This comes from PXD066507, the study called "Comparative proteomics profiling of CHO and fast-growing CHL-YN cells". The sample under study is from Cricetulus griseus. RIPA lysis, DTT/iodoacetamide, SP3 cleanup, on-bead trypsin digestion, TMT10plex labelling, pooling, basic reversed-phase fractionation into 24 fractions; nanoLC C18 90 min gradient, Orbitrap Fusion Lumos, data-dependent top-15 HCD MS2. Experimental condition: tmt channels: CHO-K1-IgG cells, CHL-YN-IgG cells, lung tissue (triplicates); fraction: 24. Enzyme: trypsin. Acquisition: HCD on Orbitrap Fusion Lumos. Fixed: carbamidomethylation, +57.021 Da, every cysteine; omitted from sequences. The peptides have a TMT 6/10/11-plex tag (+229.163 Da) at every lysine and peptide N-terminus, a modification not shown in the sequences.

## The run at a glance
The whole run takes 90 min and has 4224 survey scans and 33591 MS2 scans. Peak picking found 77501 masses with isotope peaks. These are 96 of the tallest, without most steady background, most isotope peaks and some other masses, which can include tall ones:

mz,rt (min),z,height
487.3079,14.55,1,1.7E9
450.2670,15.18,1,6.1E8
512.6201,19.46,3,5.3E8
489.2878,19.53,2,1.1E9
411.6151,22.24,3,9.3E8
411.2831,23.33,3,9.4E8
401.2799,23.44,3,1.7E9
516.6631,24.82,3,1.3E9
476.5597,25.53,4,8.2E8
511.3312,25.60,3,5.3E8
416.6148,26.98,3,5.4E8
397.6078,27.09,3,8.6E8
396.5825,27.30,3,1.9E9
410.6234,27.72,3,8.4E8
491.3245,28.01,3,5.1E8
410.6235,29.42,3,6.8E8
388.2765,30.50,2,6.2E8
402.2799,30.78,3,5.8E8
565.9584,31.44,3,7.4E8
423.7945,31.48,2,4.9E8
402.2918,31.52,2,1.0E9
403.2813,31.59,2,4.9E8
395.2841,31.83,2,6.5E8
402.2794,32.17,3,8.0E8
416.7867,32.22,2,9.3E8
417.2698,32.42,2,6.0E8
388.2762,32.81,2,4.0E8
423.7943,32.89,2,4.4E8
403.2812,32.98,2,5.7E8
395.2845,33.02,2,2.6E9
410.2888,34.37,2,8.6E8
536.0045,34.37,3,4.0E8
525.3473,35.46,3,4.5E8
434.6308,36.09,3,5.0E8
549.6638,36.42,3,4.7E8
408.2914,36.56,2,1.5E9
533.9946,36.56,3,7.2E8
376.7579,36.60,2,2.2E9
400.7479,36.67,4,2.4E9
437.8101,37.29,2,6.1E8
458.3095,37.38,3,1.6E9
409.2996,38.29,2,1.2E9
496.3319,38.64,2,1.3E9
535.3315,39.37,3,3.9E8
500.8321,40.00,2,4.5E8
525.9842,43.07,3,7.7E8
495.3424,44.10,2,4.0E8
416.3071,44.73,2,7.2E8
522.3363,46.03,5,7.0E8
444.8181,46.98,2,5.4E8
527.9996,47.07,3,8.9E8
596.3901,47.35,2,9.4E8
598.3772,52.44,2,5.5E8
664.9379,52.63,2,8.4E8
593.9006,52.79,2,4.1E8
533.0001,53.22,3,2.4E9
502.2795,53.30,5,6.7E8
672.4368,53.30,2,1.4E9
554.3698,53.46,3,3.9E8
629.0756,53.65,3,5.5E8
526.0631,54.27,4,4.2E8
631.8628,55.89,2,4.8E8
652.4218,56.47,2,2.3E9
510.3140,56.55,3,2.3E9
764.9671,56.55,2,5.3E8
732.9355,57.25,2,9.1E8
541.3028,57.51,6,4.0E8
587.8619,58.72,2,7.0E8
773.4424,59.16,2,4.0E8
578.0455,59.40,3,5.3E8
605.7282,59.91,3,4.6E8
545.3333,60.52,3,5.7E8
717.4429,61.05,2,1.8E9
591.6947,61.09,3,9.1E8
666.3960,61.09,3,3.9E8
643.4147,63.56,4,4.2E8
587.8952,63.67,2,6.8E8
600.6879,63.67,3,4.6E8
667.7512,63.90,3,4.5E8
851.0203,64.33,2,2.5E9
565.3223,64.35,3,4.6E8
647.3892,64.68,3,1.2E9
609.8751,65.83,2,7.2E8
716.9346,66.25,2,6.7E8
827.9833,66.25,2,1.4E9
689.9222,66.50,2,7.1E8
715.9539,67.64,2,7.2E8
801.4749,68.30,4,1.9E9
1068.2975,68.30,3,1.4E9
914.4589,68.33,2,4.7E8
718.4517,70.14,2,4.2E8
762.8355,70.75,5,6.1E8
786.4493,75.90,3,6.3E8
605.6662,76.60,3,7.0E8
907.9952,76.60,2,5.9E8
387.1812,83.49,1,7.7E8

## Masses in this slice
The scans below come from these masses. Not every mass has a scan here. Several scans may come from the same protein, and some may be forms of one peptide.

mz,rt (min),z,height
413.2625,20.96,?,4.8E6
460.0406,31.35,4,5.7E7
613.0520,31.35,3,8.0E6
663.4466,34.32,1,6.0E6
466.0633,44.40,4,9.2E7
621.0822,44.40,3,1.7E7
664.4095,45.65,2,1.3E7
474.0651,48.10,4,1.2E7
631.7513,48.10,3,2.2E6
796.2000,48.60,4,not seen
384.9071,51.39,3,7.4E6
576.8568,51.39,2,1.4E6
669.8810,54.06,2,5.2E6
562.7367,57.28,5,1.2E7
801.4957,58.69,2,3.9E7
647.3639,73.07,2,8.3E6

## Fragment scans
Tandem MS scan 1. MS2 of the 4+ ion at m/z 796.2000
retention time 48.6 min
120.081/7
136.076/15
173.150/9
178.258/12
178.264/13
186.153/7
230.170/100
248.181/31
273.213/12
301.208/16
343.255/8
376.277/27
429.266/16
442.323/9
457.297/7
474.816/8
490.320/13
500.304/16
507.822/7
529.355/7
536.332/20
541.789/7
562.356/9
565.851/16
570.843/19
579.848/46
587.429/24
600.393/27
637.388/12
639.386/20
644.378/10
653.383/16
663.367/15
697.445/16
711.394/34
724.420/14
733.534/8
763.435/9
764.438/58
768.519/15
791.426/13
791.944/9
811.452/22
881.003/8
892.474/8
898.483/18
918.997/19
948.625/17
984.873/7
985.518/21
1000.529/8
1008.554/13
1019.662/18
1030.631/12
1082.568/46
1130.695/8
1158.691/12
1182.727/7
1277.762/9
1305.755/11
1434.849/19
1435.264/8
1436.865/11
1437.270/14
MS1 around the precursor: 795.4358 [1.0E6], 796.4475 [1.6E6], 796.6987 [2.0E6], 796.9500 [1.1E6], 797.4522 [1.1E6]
Ion assignments:
m/z 376.277: y(1) +K
m/z 733.534: y(2) +K
m/z 948.625: y(4) +SQ
m/z 474.816: y(4)++
m/z 1019.662: y(5) +A
m/z 1182.727: y(6) +Y
m/z 881.003: y(11)++
m/z 301.208: b(1) +A
m/z 429.266: b(2) +Q
m/z 500.304: b(3) +A
m/z 663.367: b(4) +Y
m/z 791.426: b(5) +Q
m/z 892.474: b(6) +T
m/z 711.394: b(9)++ +GKD
m/z 811.452: b(11)++ +IS
m/z 918.997: b(13)++ +TN
m/z 1000.529: b(14)++ +Y
m/z 273.213: a(1)
m/z 763.435: a(5)
m/z 791.944: precursor-NH3++++
m/z 136.076: imm. Y
m/z 230.170: whole tag
Hits:
1) AQAYQTGKDISTNYYASQKK, probability 99%

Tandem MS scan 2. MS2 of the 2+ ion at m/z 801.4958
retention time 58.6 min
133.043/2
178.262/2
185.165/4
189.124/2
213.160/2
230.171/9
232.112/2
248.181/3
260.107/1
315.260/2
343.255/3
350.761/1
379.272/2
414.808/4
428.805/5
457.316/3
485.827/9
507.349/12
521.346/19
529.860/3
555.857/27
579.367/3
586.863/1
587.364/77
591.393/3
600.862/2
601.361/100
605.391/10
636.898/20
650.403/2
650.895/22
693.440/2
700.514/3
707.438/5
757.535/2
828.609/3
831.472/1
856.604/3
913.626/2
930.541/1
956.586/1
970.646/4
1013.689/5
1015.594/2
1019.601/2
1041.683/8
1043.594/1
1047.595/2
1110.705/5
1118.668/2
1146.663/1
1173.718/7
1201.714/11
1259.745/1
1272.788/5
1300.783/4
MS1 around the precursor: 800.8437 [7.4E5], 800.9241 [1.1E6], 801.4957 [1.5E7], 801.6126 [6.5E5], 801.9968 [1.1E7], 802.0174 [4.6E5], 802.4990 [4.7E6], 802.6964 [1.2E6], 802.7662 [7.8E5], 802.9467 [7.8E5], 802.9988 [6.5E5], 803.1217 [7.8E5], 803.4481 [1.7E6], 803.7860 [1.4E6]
Ion assignments:
m/z 189.124: y(2) +VA
m/z 1259.745: y(11)
m/z 343.255: b(1) +I
m/z 700.514: b(2) +K
m/z 757.535: b(3) +G
m/z 856.604: b(4) +V
m/z 913.626: b(5) +G
m/z 970.646: b(6) +G
m/z 485.827: b(6)++
m/z 1041.683: b(7) +A
m/z 521.346: b(7)++
m/z 1201.714: b(8) +C
m/z 601.361: b(8)++
m/z 1300.783: b(9) +V
m/z 650.895: b(9)++
m/z 707.438: b(10)++ +L
m/z 315.260: a(1)
m/z 828.609: a(4)
m/z 1013.689: a(7)
m/z 1173.718: a(8)
m/z 1272.788: a(9)
m/z 185.165: int(VL-CO)
m/z 213.160: int(VL)
m/z 232.112: int(CV-CO)
m/z 260.107: int(CV)
m/z 133.043: imm. C(cam)
m/z 230.171: whole tag
Hits:
1) IKGVGGACVLVA, probability 99%

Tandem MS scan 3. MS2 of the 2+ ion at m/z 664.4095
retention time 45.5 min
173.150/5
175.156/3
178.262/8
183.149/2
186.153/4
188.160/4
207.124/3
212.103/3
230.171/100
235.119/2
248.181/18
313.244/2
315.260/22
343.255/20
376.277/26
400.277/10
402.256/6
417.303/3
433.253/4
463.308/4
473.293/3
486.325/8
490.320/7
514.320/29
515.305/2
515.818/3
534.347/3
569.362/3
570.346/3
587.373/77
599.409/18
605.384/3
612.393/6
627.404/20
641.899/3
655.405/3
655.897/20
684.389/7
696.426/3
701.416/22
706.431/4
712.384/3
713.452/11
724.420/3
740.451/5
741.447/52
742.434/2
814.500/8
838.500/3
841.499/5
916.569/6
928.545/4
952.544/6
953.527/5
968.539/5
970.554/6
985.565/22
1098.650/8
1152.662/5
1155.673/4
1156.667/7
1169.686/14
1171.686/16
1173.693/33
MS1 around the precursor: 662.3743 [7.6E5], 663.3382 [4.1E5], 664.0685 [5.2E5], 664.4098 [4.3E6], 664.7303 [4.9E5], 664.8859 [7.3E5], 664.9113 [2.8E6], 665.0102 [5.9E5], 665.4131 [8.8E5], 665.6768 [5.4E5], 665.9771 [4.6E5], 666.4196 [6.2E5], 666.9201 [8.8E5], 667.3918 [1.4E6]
Ion assignments:
m/z 376.277: y(1) +K
m/z 490.320: y(2) +N
m/z 587.373: y(3) +P
m/z 701.416: y(4) +N
m/z 814.500: y(5) +L
m/z 928.545: y(6) +N
m/z 400.277: b(2) +VA
m/z 514.320: b(3) +N
m/z 627.404: b(4) +L
m/z 741.447: b(5) +N
m/z 838.500: b(6) +P
m/z 952.544: b(7) +N
m/z 473.293: y(2)-NH3
m/z 569.362: y(3)-H2O
m/z 570.346: y(3)-NH3
m/z 684.389: y(4)-NH3
m/z 724.420: b(5)-NH3
m/z 486.325: a(3)
m/z 599.409: a(4)
m/z 713.452: a(5)
m/z 655.405: precursor-H2O++
m/z 655.897: precursor-NH3++
m/z 212.103: int(NP)
m/z 230.171: whole tag
Hits:
1) VANLNPNK, probability 75%

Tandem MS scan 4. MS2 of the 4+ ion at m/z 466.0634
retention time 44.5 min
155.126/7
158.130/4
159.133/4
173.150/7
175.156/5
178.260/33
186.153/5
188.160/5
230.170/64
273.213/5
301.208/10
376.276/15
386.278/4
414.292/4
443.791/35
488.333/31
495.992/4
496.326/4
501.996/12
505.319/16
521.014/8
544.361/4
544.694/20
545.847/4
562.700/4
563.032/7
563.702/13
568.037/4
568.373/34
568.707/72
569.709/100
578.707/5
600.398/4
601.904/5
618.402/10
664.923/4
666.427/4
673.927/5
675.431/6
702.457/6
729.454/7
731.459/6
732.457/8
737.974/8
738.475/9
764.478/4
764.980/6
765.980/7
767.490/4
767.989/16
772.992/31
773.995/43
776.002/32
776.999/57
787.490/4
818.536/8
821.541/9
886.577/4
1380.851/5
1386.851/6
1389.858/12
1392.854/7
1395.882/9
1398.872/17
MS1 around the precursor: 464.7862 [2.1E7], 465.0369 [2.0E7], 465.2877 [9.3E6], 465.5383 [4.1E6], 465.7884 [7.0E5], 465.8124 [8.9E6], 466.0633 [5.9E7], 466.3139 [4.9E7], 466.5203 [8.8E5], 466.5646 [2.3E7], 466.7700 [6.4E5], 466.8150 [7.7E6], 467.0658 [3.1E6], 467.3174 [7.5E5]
Ion assignments:
m/z 376.276: y(1) +K
m/z 505.319: y(2) +E
m/z 618.402: y(3) +I
m/z 488.333: y(4)++ +K
m/z 545.847: y(5)++ +D
m/z 521.014: y(7)+++ +LK
m/z 301.208: b(1) +A
m/z 414.292: b(2) +L
m/z 386.278: b(3)++ +K
m/z 886.577: b(4) +D
m/z 443.791: b(4)++
m/z 495.992: b(7)+++ +KIE
m/z 600.398: y(3)-H2O
m/z 273.213: a(1)
m/z 230.170: whole tag
m/z 496.326: b(7)+++ M+1
Hits:
1) ALKDKIEK, probability 99%

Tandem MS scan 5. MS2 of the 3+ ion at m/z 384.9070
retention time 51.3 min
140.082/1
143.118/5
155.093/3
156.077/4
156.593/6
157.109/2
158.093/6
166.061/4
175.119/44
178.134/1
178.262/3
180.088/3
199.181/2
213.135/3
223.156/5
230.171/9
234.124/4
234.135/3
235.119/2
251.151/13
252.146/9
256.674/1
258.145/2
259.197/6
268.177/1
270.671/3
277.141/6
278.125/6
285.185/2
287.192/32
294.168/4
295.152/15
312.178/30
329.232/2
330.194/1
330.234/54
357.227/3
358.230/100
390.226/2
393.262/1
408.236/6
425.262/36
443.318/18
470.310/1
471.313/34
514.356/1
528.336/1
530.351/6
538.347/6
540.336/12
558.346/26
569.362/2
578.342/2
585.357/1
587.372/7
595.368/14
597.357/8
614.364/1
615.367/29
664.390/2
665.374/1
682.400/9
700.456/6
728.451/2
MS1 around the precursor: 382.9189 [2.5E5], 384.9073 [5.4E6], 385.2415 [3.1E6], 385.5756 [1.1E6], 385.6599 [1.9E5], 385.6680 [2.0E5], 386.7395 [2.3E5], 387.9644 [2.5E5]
Ion assignments:
m/z 175.119: y(1) +R
m/z 312.178: y(2) +H
m/z 156.593: y(2)++
m/z 425.262: y(3) +L
m/z 213.135: y(3)++
m/z 538.347: y(4) +L
m/z 595.368: y(5) +G
m/z 682.400: y(6) +S
m/z 287.192: b(1) +G
m/z 358.230: b(2) +A
m/z 471.313: b(3) +L
m/z 558.346: b(4) +S
m/z 615.367: b(5) +G
m/z 728.451: b(6) +L
m/z 157.109: y(1)-H2O
m/z 158.093: y(1)-NH3
m/z 294.168: y(2)-H2O
m/z 295.152: y(2)-NH3
m/z 408.236: y(3)-NH3
m/z 578.342: y(5)-NH3
m/z 664.390: y(6)-H2O
m/z 665.374: y(6)-NH3
m/z 540.336: b(4)-H2O
m/z 597.357: b(5)-H2O
m/z 259.197: a(1)
m/z 330.234: a(2)
m/z 443.318: a(3)
m/z 530.351: a(4)
m/z 587.372: a(5)
m/z 700.456: a(6)
m/z 223.156: int(LH-CO)
m/z 251.151: int(LH)
m/z 258.145: int(LSG)
m/z 230.171: whole tag
Hits:
1) GALSGLLHR, probability 99%

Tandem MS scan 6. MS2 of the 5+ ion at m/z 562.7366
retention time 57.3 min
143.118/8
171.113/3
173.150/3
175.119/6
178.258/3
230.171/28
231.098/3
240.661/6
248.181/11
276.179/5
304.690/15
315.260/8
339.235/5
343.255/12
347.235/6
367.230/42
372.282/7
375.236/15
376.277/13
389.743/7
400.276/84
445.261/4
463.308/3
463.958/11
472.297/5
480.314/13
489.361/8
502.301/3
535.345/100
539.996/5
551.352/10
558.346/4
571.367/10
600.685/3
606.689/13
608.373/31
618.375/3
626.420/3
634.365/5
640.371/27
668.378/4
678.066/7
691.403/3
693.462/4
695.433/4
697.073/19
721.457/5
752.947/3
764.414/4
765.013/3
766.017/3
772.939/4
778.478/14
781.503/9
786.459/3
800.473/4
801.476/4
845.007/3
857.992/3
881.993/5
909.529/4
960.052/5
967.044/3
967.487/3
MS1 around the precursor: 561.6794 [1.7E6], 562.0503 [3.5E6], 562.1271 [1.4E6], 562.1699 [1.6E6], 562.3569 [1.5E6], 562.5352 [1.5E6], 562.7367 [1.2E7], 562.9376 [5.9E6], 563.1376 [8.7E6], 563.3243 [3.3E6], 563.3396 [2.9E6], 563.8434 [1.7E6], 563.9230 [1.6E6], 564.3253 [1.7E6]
Ion assignments:
m/z 175.119: y(1) +R
m/z 375.236: y(3) +LS
m/z 695.433: y(8)++
m/z 463.958: y(8)+++
m/z 752.947: y(9)++ +D
m/z 502.301: y(9)+++
m/z 539.996: y(10)+++ +I
m/z 845.007: y(11)++ +A
m/z 909.529: y(12)++ +E
m/z 606.689: y(12)+++
m/z 960.052: y(13)++ +T
m/z 640.371: y(13)+++
m/z 678.066: y(14)+++ +L
m/z 697.073: y(15)+++ +G
m/z 367.230: b(1) +H
m/z 480.314: b(2) +L
m/z 240.661: b(2)++
m/z 551.352: b(3) +A
m/z 276.179: b(3)++
m/z 608.373: b(4) +G
m/z 304.690: b(4)++
m/z 721.457: b(5) +L
m/z 778.478: b(6) +G
m/z 389.743: b(6)++
m/z 339.235: a(1)
m/z 693.462: a(5)
m/z 143.118: int(GL-CO)
m/z 171.113: int(GL)
m/z 231.098: int(TE)
m/z 230.171: whole tag
Hits:
1) HLAGLGLTEAIDKNKADLSR, probability 99%

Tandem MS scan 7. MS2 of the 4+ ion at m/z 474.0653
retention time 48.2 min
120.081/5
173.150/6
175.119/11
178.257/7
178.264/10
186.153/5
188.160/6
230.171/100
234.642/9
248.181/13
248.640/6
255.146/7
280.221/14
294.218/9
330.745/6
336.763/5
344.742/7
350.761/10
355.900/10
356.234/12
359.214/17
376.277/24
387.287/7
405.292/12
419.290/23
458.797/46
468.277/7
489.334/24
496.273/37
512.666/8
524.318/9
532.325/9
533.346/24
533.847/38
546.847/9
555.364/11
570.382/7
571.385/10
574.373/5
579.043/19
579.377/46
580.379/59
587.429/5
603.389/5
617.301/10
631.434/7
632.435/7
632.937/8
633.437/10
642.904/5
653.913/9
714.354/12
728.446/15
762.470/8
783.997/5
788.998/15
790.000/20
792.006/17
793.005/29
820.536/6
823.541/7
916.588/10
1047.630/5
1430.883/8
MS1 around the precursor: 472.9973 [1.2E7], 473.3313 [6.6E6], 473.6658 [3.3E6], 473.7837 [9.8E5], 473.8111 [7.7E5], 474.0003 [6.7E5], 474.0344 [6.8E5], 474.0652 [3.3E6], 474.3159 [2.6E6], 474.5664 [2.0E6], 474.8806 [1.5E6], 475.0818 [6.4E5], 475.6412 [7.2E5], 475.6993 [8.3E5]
Ion assignments:
m/z 376.277: y(1) +K
m/z 489.334: y(4)++ +MIK
m/z 546.847: y(5)++ +D
m/z 603.389: y(6)++ +L
m/z 653.913: y(7)++ +T
m/z 587.429: b(1) +K
m/z 294.218: b(1)++
m/z 344.742: b(2)++ +T
m/z 916.588: b(4) +LD
m/z 458.797: b(4)++
m/z 1047.630: b(5) +M
m/z 524.318: b(5)++
m/z 230.171: whole tag
Hits:
1) KTLDMIKK, probability 99%

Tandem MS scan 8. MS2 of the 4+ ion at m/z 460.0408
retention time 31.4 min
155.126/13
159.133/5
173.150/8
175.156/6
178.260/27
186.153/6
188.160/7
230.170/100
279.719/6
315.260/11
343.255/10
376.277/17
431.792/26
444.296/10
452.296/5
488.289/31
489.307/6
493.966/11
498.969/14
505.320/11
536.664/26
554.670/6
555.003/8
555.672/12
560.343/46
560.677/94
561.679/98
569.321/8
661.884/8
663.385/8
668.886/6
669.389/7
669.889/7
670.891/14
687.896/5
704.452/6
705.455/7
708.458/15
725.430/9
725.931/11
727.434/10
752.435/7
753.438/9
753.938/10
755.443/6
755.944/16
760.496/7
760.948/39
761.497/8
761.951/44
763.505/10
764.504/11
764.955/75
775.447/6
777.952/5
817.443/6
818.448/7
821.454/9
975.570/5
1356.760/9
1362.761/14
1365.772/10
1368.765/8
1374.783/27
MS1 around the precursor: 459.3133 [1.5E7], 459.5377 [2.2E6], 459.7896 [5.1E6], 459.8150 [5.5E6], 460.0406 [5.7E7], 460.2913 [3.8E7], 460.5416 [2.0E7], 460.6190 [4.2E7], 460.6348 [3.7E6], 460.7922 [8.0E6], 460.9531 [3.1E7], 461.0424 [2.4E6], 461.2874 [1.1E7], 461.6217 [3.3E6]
Ion assignments:
m/z 376.277: y(1) +K
m/z 505.320: y(2) +E
m/z 431.792: y(3)++ +K
m/z 489.307: y(4)++ +D
m/z 569.321: y(5)++ +C
m/z 498.969: y(6)+++ +K
m/z 343.255: b(1) +I
m/z 975.570: b(4) +KCD
m/z 488.289: b(4)++
m/z 315.260: a(1)
m/z 230.170: whole tag
Hits:
1) IKCDKEK, probability 90%

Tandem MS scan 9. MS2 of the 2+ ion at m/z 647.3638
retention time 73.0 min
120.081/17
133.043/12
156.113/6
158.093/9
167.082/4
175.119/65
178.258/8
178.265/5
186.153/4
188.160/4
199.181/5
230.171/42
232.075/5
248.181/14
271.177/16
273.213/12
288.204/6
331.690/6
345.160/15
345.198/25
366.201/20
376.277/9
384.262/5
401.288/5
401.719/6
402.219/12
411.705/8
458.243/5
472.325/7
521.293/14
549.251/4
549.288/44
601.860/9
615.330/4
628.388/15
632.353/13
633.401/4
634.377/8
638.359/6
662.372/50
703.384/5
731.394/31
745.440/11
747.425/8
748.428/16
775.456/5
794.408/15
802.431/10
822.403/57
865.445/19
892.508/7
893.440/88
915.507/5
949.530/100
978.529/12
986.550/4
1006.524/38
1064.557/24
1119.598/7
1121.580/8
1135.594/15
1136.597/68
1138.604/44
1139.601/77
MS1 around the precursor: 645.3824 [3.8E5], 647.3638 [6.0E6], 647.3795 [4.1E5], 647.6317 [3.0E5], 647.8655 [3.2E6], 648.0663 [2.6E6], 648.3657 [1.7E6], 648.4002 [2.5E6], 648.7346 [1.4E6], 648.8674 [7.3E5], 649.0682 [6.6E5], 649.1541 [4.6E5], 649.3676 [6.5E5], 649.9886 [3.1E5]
Ion assignments:
m/z 175.119: y(1) +R
m/z 288.204: y(2) +L
m/z 401.288: y(3) +L
m/z 472.325: y(4) +A
m/z 632.353: y(5) +C
m/z 745.440: y(6) +L
m/z 892.508: y(7) +F
m/z 949.530: y(8) +G
m/z 345.198: b(1) +D
m/z 402.219: b(2) +G
m/z 549.288: b(3) +F
m/z 662.372: b(4) +L
m/z 822.403: b(5) +C
m/z 893.440: b(6) +A
m/z 1006.524: b(7) +L
m/z 1119.598: b(8) +L
m/z 158.093: y(1)-NH3
m/z 271.177: y(2)-NH3
m/z 384.262: y(3)-NH3
m/z 615.330: y(5)-NH3
m/z 521.293: a(3)
m/z 634.377: a(4)
m/z 794.408: a(5)
m/z 865.445: a(6)
m/z 978.529: a(7)
m/z 638.359: precursor-H2O++
m/z 232.075: int(CA)
m/z 345.160: int(LCA)
m/z 458.243: int(LCAL)
m/z 120.081: imm. F
m/z 133.043: imm. C(cam)
m/z 230.171: whole tag
Hits:
1) DGFLCALLR, probability 99%

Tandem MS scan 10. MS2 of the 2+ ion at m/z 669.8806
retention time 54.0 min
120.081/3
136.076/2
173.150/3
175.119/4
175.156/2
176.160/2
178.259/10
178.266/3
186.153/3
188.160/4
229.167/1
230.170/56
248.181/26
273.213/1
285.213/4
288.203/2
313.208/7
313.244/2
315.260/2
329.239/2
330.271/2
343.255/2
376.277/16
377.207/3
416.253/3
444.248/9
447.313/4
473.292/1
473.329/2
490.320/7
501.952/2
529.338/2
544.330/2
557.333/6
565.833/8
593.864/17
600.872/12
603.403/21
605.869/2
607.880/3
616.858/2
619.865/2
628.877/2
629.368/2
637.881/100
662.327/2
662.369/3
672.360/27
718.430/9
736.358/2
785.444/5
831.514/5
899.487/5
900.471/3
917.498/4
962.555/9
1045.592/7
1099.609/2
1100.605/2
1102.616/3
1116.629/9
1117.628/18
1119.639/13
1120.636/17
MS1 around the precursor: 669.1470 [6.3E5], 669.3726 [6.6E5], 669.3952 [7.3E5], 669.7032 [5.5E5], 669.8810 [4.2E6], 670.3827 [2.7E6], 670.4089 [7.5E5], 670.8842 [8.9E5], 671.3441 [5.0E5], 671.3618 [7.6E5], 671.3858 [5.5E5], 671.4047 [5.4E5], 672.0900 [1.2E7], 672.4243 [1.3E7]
Ion assignments:
m/z 376.277: y(1) +K
m/z 490.320: y(2) +N
m/z 603.403: y(3) +L
m/z 718.430: y(4) +D
m/z 831.514: y(5) +L
m/z 962.555: y(6) +M
m/z 377.207: b(1) +M(ox)
m/z 736.358: b(4) +MLD
m/z 473.292: y(2)-NH3
m/z 444.248: b(2)-CH4SO
m/z 557.333: b(3)-CH4SO
m/z 672.360: b(4)-CH4SO
m/z 785.444: b(5)-CH4SO
m/z 899.487: b(6)-CH4SO
m/z 637.881: precursor-CH4SO++
m/z 230.170: whole tag
Hits:
1) M(ox)MLDLNK, probability 99%

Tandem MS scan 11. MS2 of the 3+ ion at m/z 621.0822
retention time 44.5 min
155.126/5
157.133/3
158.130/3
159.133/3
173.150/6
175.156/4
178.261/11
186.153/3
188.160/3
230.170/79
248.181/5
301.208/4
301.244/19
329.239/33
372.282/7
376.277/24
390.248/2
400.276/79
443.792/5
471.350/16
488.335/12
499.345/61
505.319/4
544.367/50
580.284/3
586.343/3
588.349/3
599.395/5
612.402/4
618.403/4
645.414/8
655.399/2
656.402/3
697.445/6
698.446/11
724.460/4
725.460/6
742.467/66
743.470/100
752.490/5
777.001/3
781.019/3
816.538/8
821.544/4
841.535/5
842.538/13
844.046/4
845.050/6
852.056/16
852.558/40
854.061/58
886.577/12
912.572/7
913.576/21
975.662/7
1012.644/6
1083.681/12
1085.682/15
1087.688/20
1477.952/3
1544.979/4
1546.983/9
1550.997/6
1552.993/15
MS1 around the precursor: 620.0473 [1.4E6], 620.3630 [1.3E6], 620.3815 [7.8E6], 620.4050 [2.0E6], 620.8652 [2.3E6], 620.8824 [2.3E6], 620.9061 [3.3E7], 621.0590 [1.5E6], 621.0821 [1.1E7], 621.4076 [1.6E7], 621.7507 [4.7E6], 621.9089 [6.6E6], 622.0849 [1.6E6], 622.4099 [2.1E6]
The same neutral mass as scan 4, at another charge and at about the same time. Recurring here: that scan's b(1), b(4), b(4)++, y(1), y(2), y(3) and y(4)++.
Ion assignments:
m/z 376.277: y(1) +K
m/z 505.319: y(2) +E
m/z 618.403: y(3) +I
m/z 975.662: y(4) +K
m/z 488.335: y(4)++
m/z 781.019: y(7)++ +LKD
m/z 301.208: b(1) +A
m/z 886.577: b(4) +LKD
m/z 443.792: b(4)++
m/z 230.170: whole tag
Hits:
1) ALKDKIEK, probability 99%

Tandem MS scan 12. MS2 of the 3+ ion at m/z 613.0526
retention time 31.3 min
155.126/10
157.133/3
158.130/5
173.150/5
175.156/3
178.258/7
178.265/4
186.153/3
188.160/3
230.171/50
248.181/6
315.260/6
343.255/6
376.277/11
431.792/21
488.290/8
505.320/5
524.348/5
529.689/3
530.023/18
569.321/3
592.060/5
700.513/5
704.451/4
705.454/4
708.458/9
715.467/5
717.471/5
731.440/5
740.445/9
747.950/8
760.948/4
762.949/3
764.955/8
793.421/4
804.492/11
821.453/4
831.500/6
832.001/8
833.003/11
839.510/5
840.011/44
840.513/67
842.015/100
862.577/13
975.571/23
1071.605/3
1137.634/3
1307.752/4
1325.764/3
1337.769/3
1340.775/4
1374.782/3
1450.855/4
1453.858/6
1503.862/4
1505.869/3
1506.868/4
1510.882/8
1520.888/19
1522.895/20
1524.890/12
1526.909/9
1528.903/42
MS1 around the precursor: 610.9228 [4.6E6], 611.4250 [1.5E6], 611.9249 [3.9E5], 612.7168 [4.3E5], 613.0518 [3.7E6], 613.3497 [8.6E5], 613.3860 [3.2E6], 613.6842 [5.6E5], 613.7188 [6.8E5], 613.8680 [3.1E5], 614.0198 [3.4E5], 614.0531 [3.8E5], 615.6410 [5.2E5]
Same neutral mass as scan 8, at another charge and at about the same time. The peaks in common include that scan's b(1), b(4), b(4)++, y(1), y(2), y(3)++ and y(5)++.
Ion assignments:
m/z 376.277: y(1) +K
m/z 505.320: y(2) +E
m/z 862.577: y(3) +K
m/z 431.792: y(3)++
m/z 1137.634: y(5) +CD
m/z 569.321: y(5)++
m/z 747.950: y(6)++ +K
m/z 343.255: b(1) +I
m/z 700.513: b(2) +K
m/z 975.571: b(4) +CD
m/z 488.290: b(4)++
m/z 731.440: b(6)++ +KE
m/z 315.260: a(1)
m/z 230.171: whole tag
Hits:
1) IKCDKEK, probability 99%

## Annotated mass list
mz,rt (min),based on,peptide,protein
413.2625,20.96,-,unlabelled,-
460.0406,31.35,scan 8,IKCDKEK,Hsp90b1
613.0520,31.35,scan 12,IKCDKEK,Hsp90b1
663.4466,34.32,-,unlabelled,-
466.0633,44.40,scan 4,ALKDKIEK,Hsp90b1
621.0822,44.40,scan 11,ALKDKIEK,Hsp90b1
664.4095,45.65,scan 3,VANLNPNK (uncertain),-
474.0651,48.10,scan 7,KTLDMIKK,Hsp90b1
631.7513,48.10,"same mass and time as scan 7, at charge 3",KTLDMIKK,Hsp90b1
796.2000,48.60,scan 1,AQAYQTGKDISTNYYASQKK,Hsp90b1
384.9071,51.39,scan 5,GALSGLLHR,Hadhb
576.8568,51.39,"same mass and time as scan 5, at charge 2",GALSGLLHR,Hadhb
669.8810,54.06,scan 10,M(ox)MLDLNK,Hadhb
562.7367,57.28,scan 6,HLAGLGLTEAIDKNKADLSR,Serpin H1 (A0A8C2N2D8)
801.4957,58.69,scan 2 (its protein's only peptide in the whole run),IKGVGGACVLVA,Rpl27a (rests on one peptide)
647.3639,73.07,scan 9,DGFLCALLR,Them6

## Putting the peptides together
- Scans 1, 4, 7, 8, 11 and 12: 4 peptides of Endoplasmin (Hsp90b1, G3HQM6). These scans cover residues 136-142, 467-474, 626-633 and 664-683 of its 803 residues.
- Scans 5 and 10: 2 peptides of Trifunctional enzyme subunit beta, mitochondrial (Hadhb, A0A8C2MCX5). These scans cover residues 83-91 and 183-189 of its 475 residues.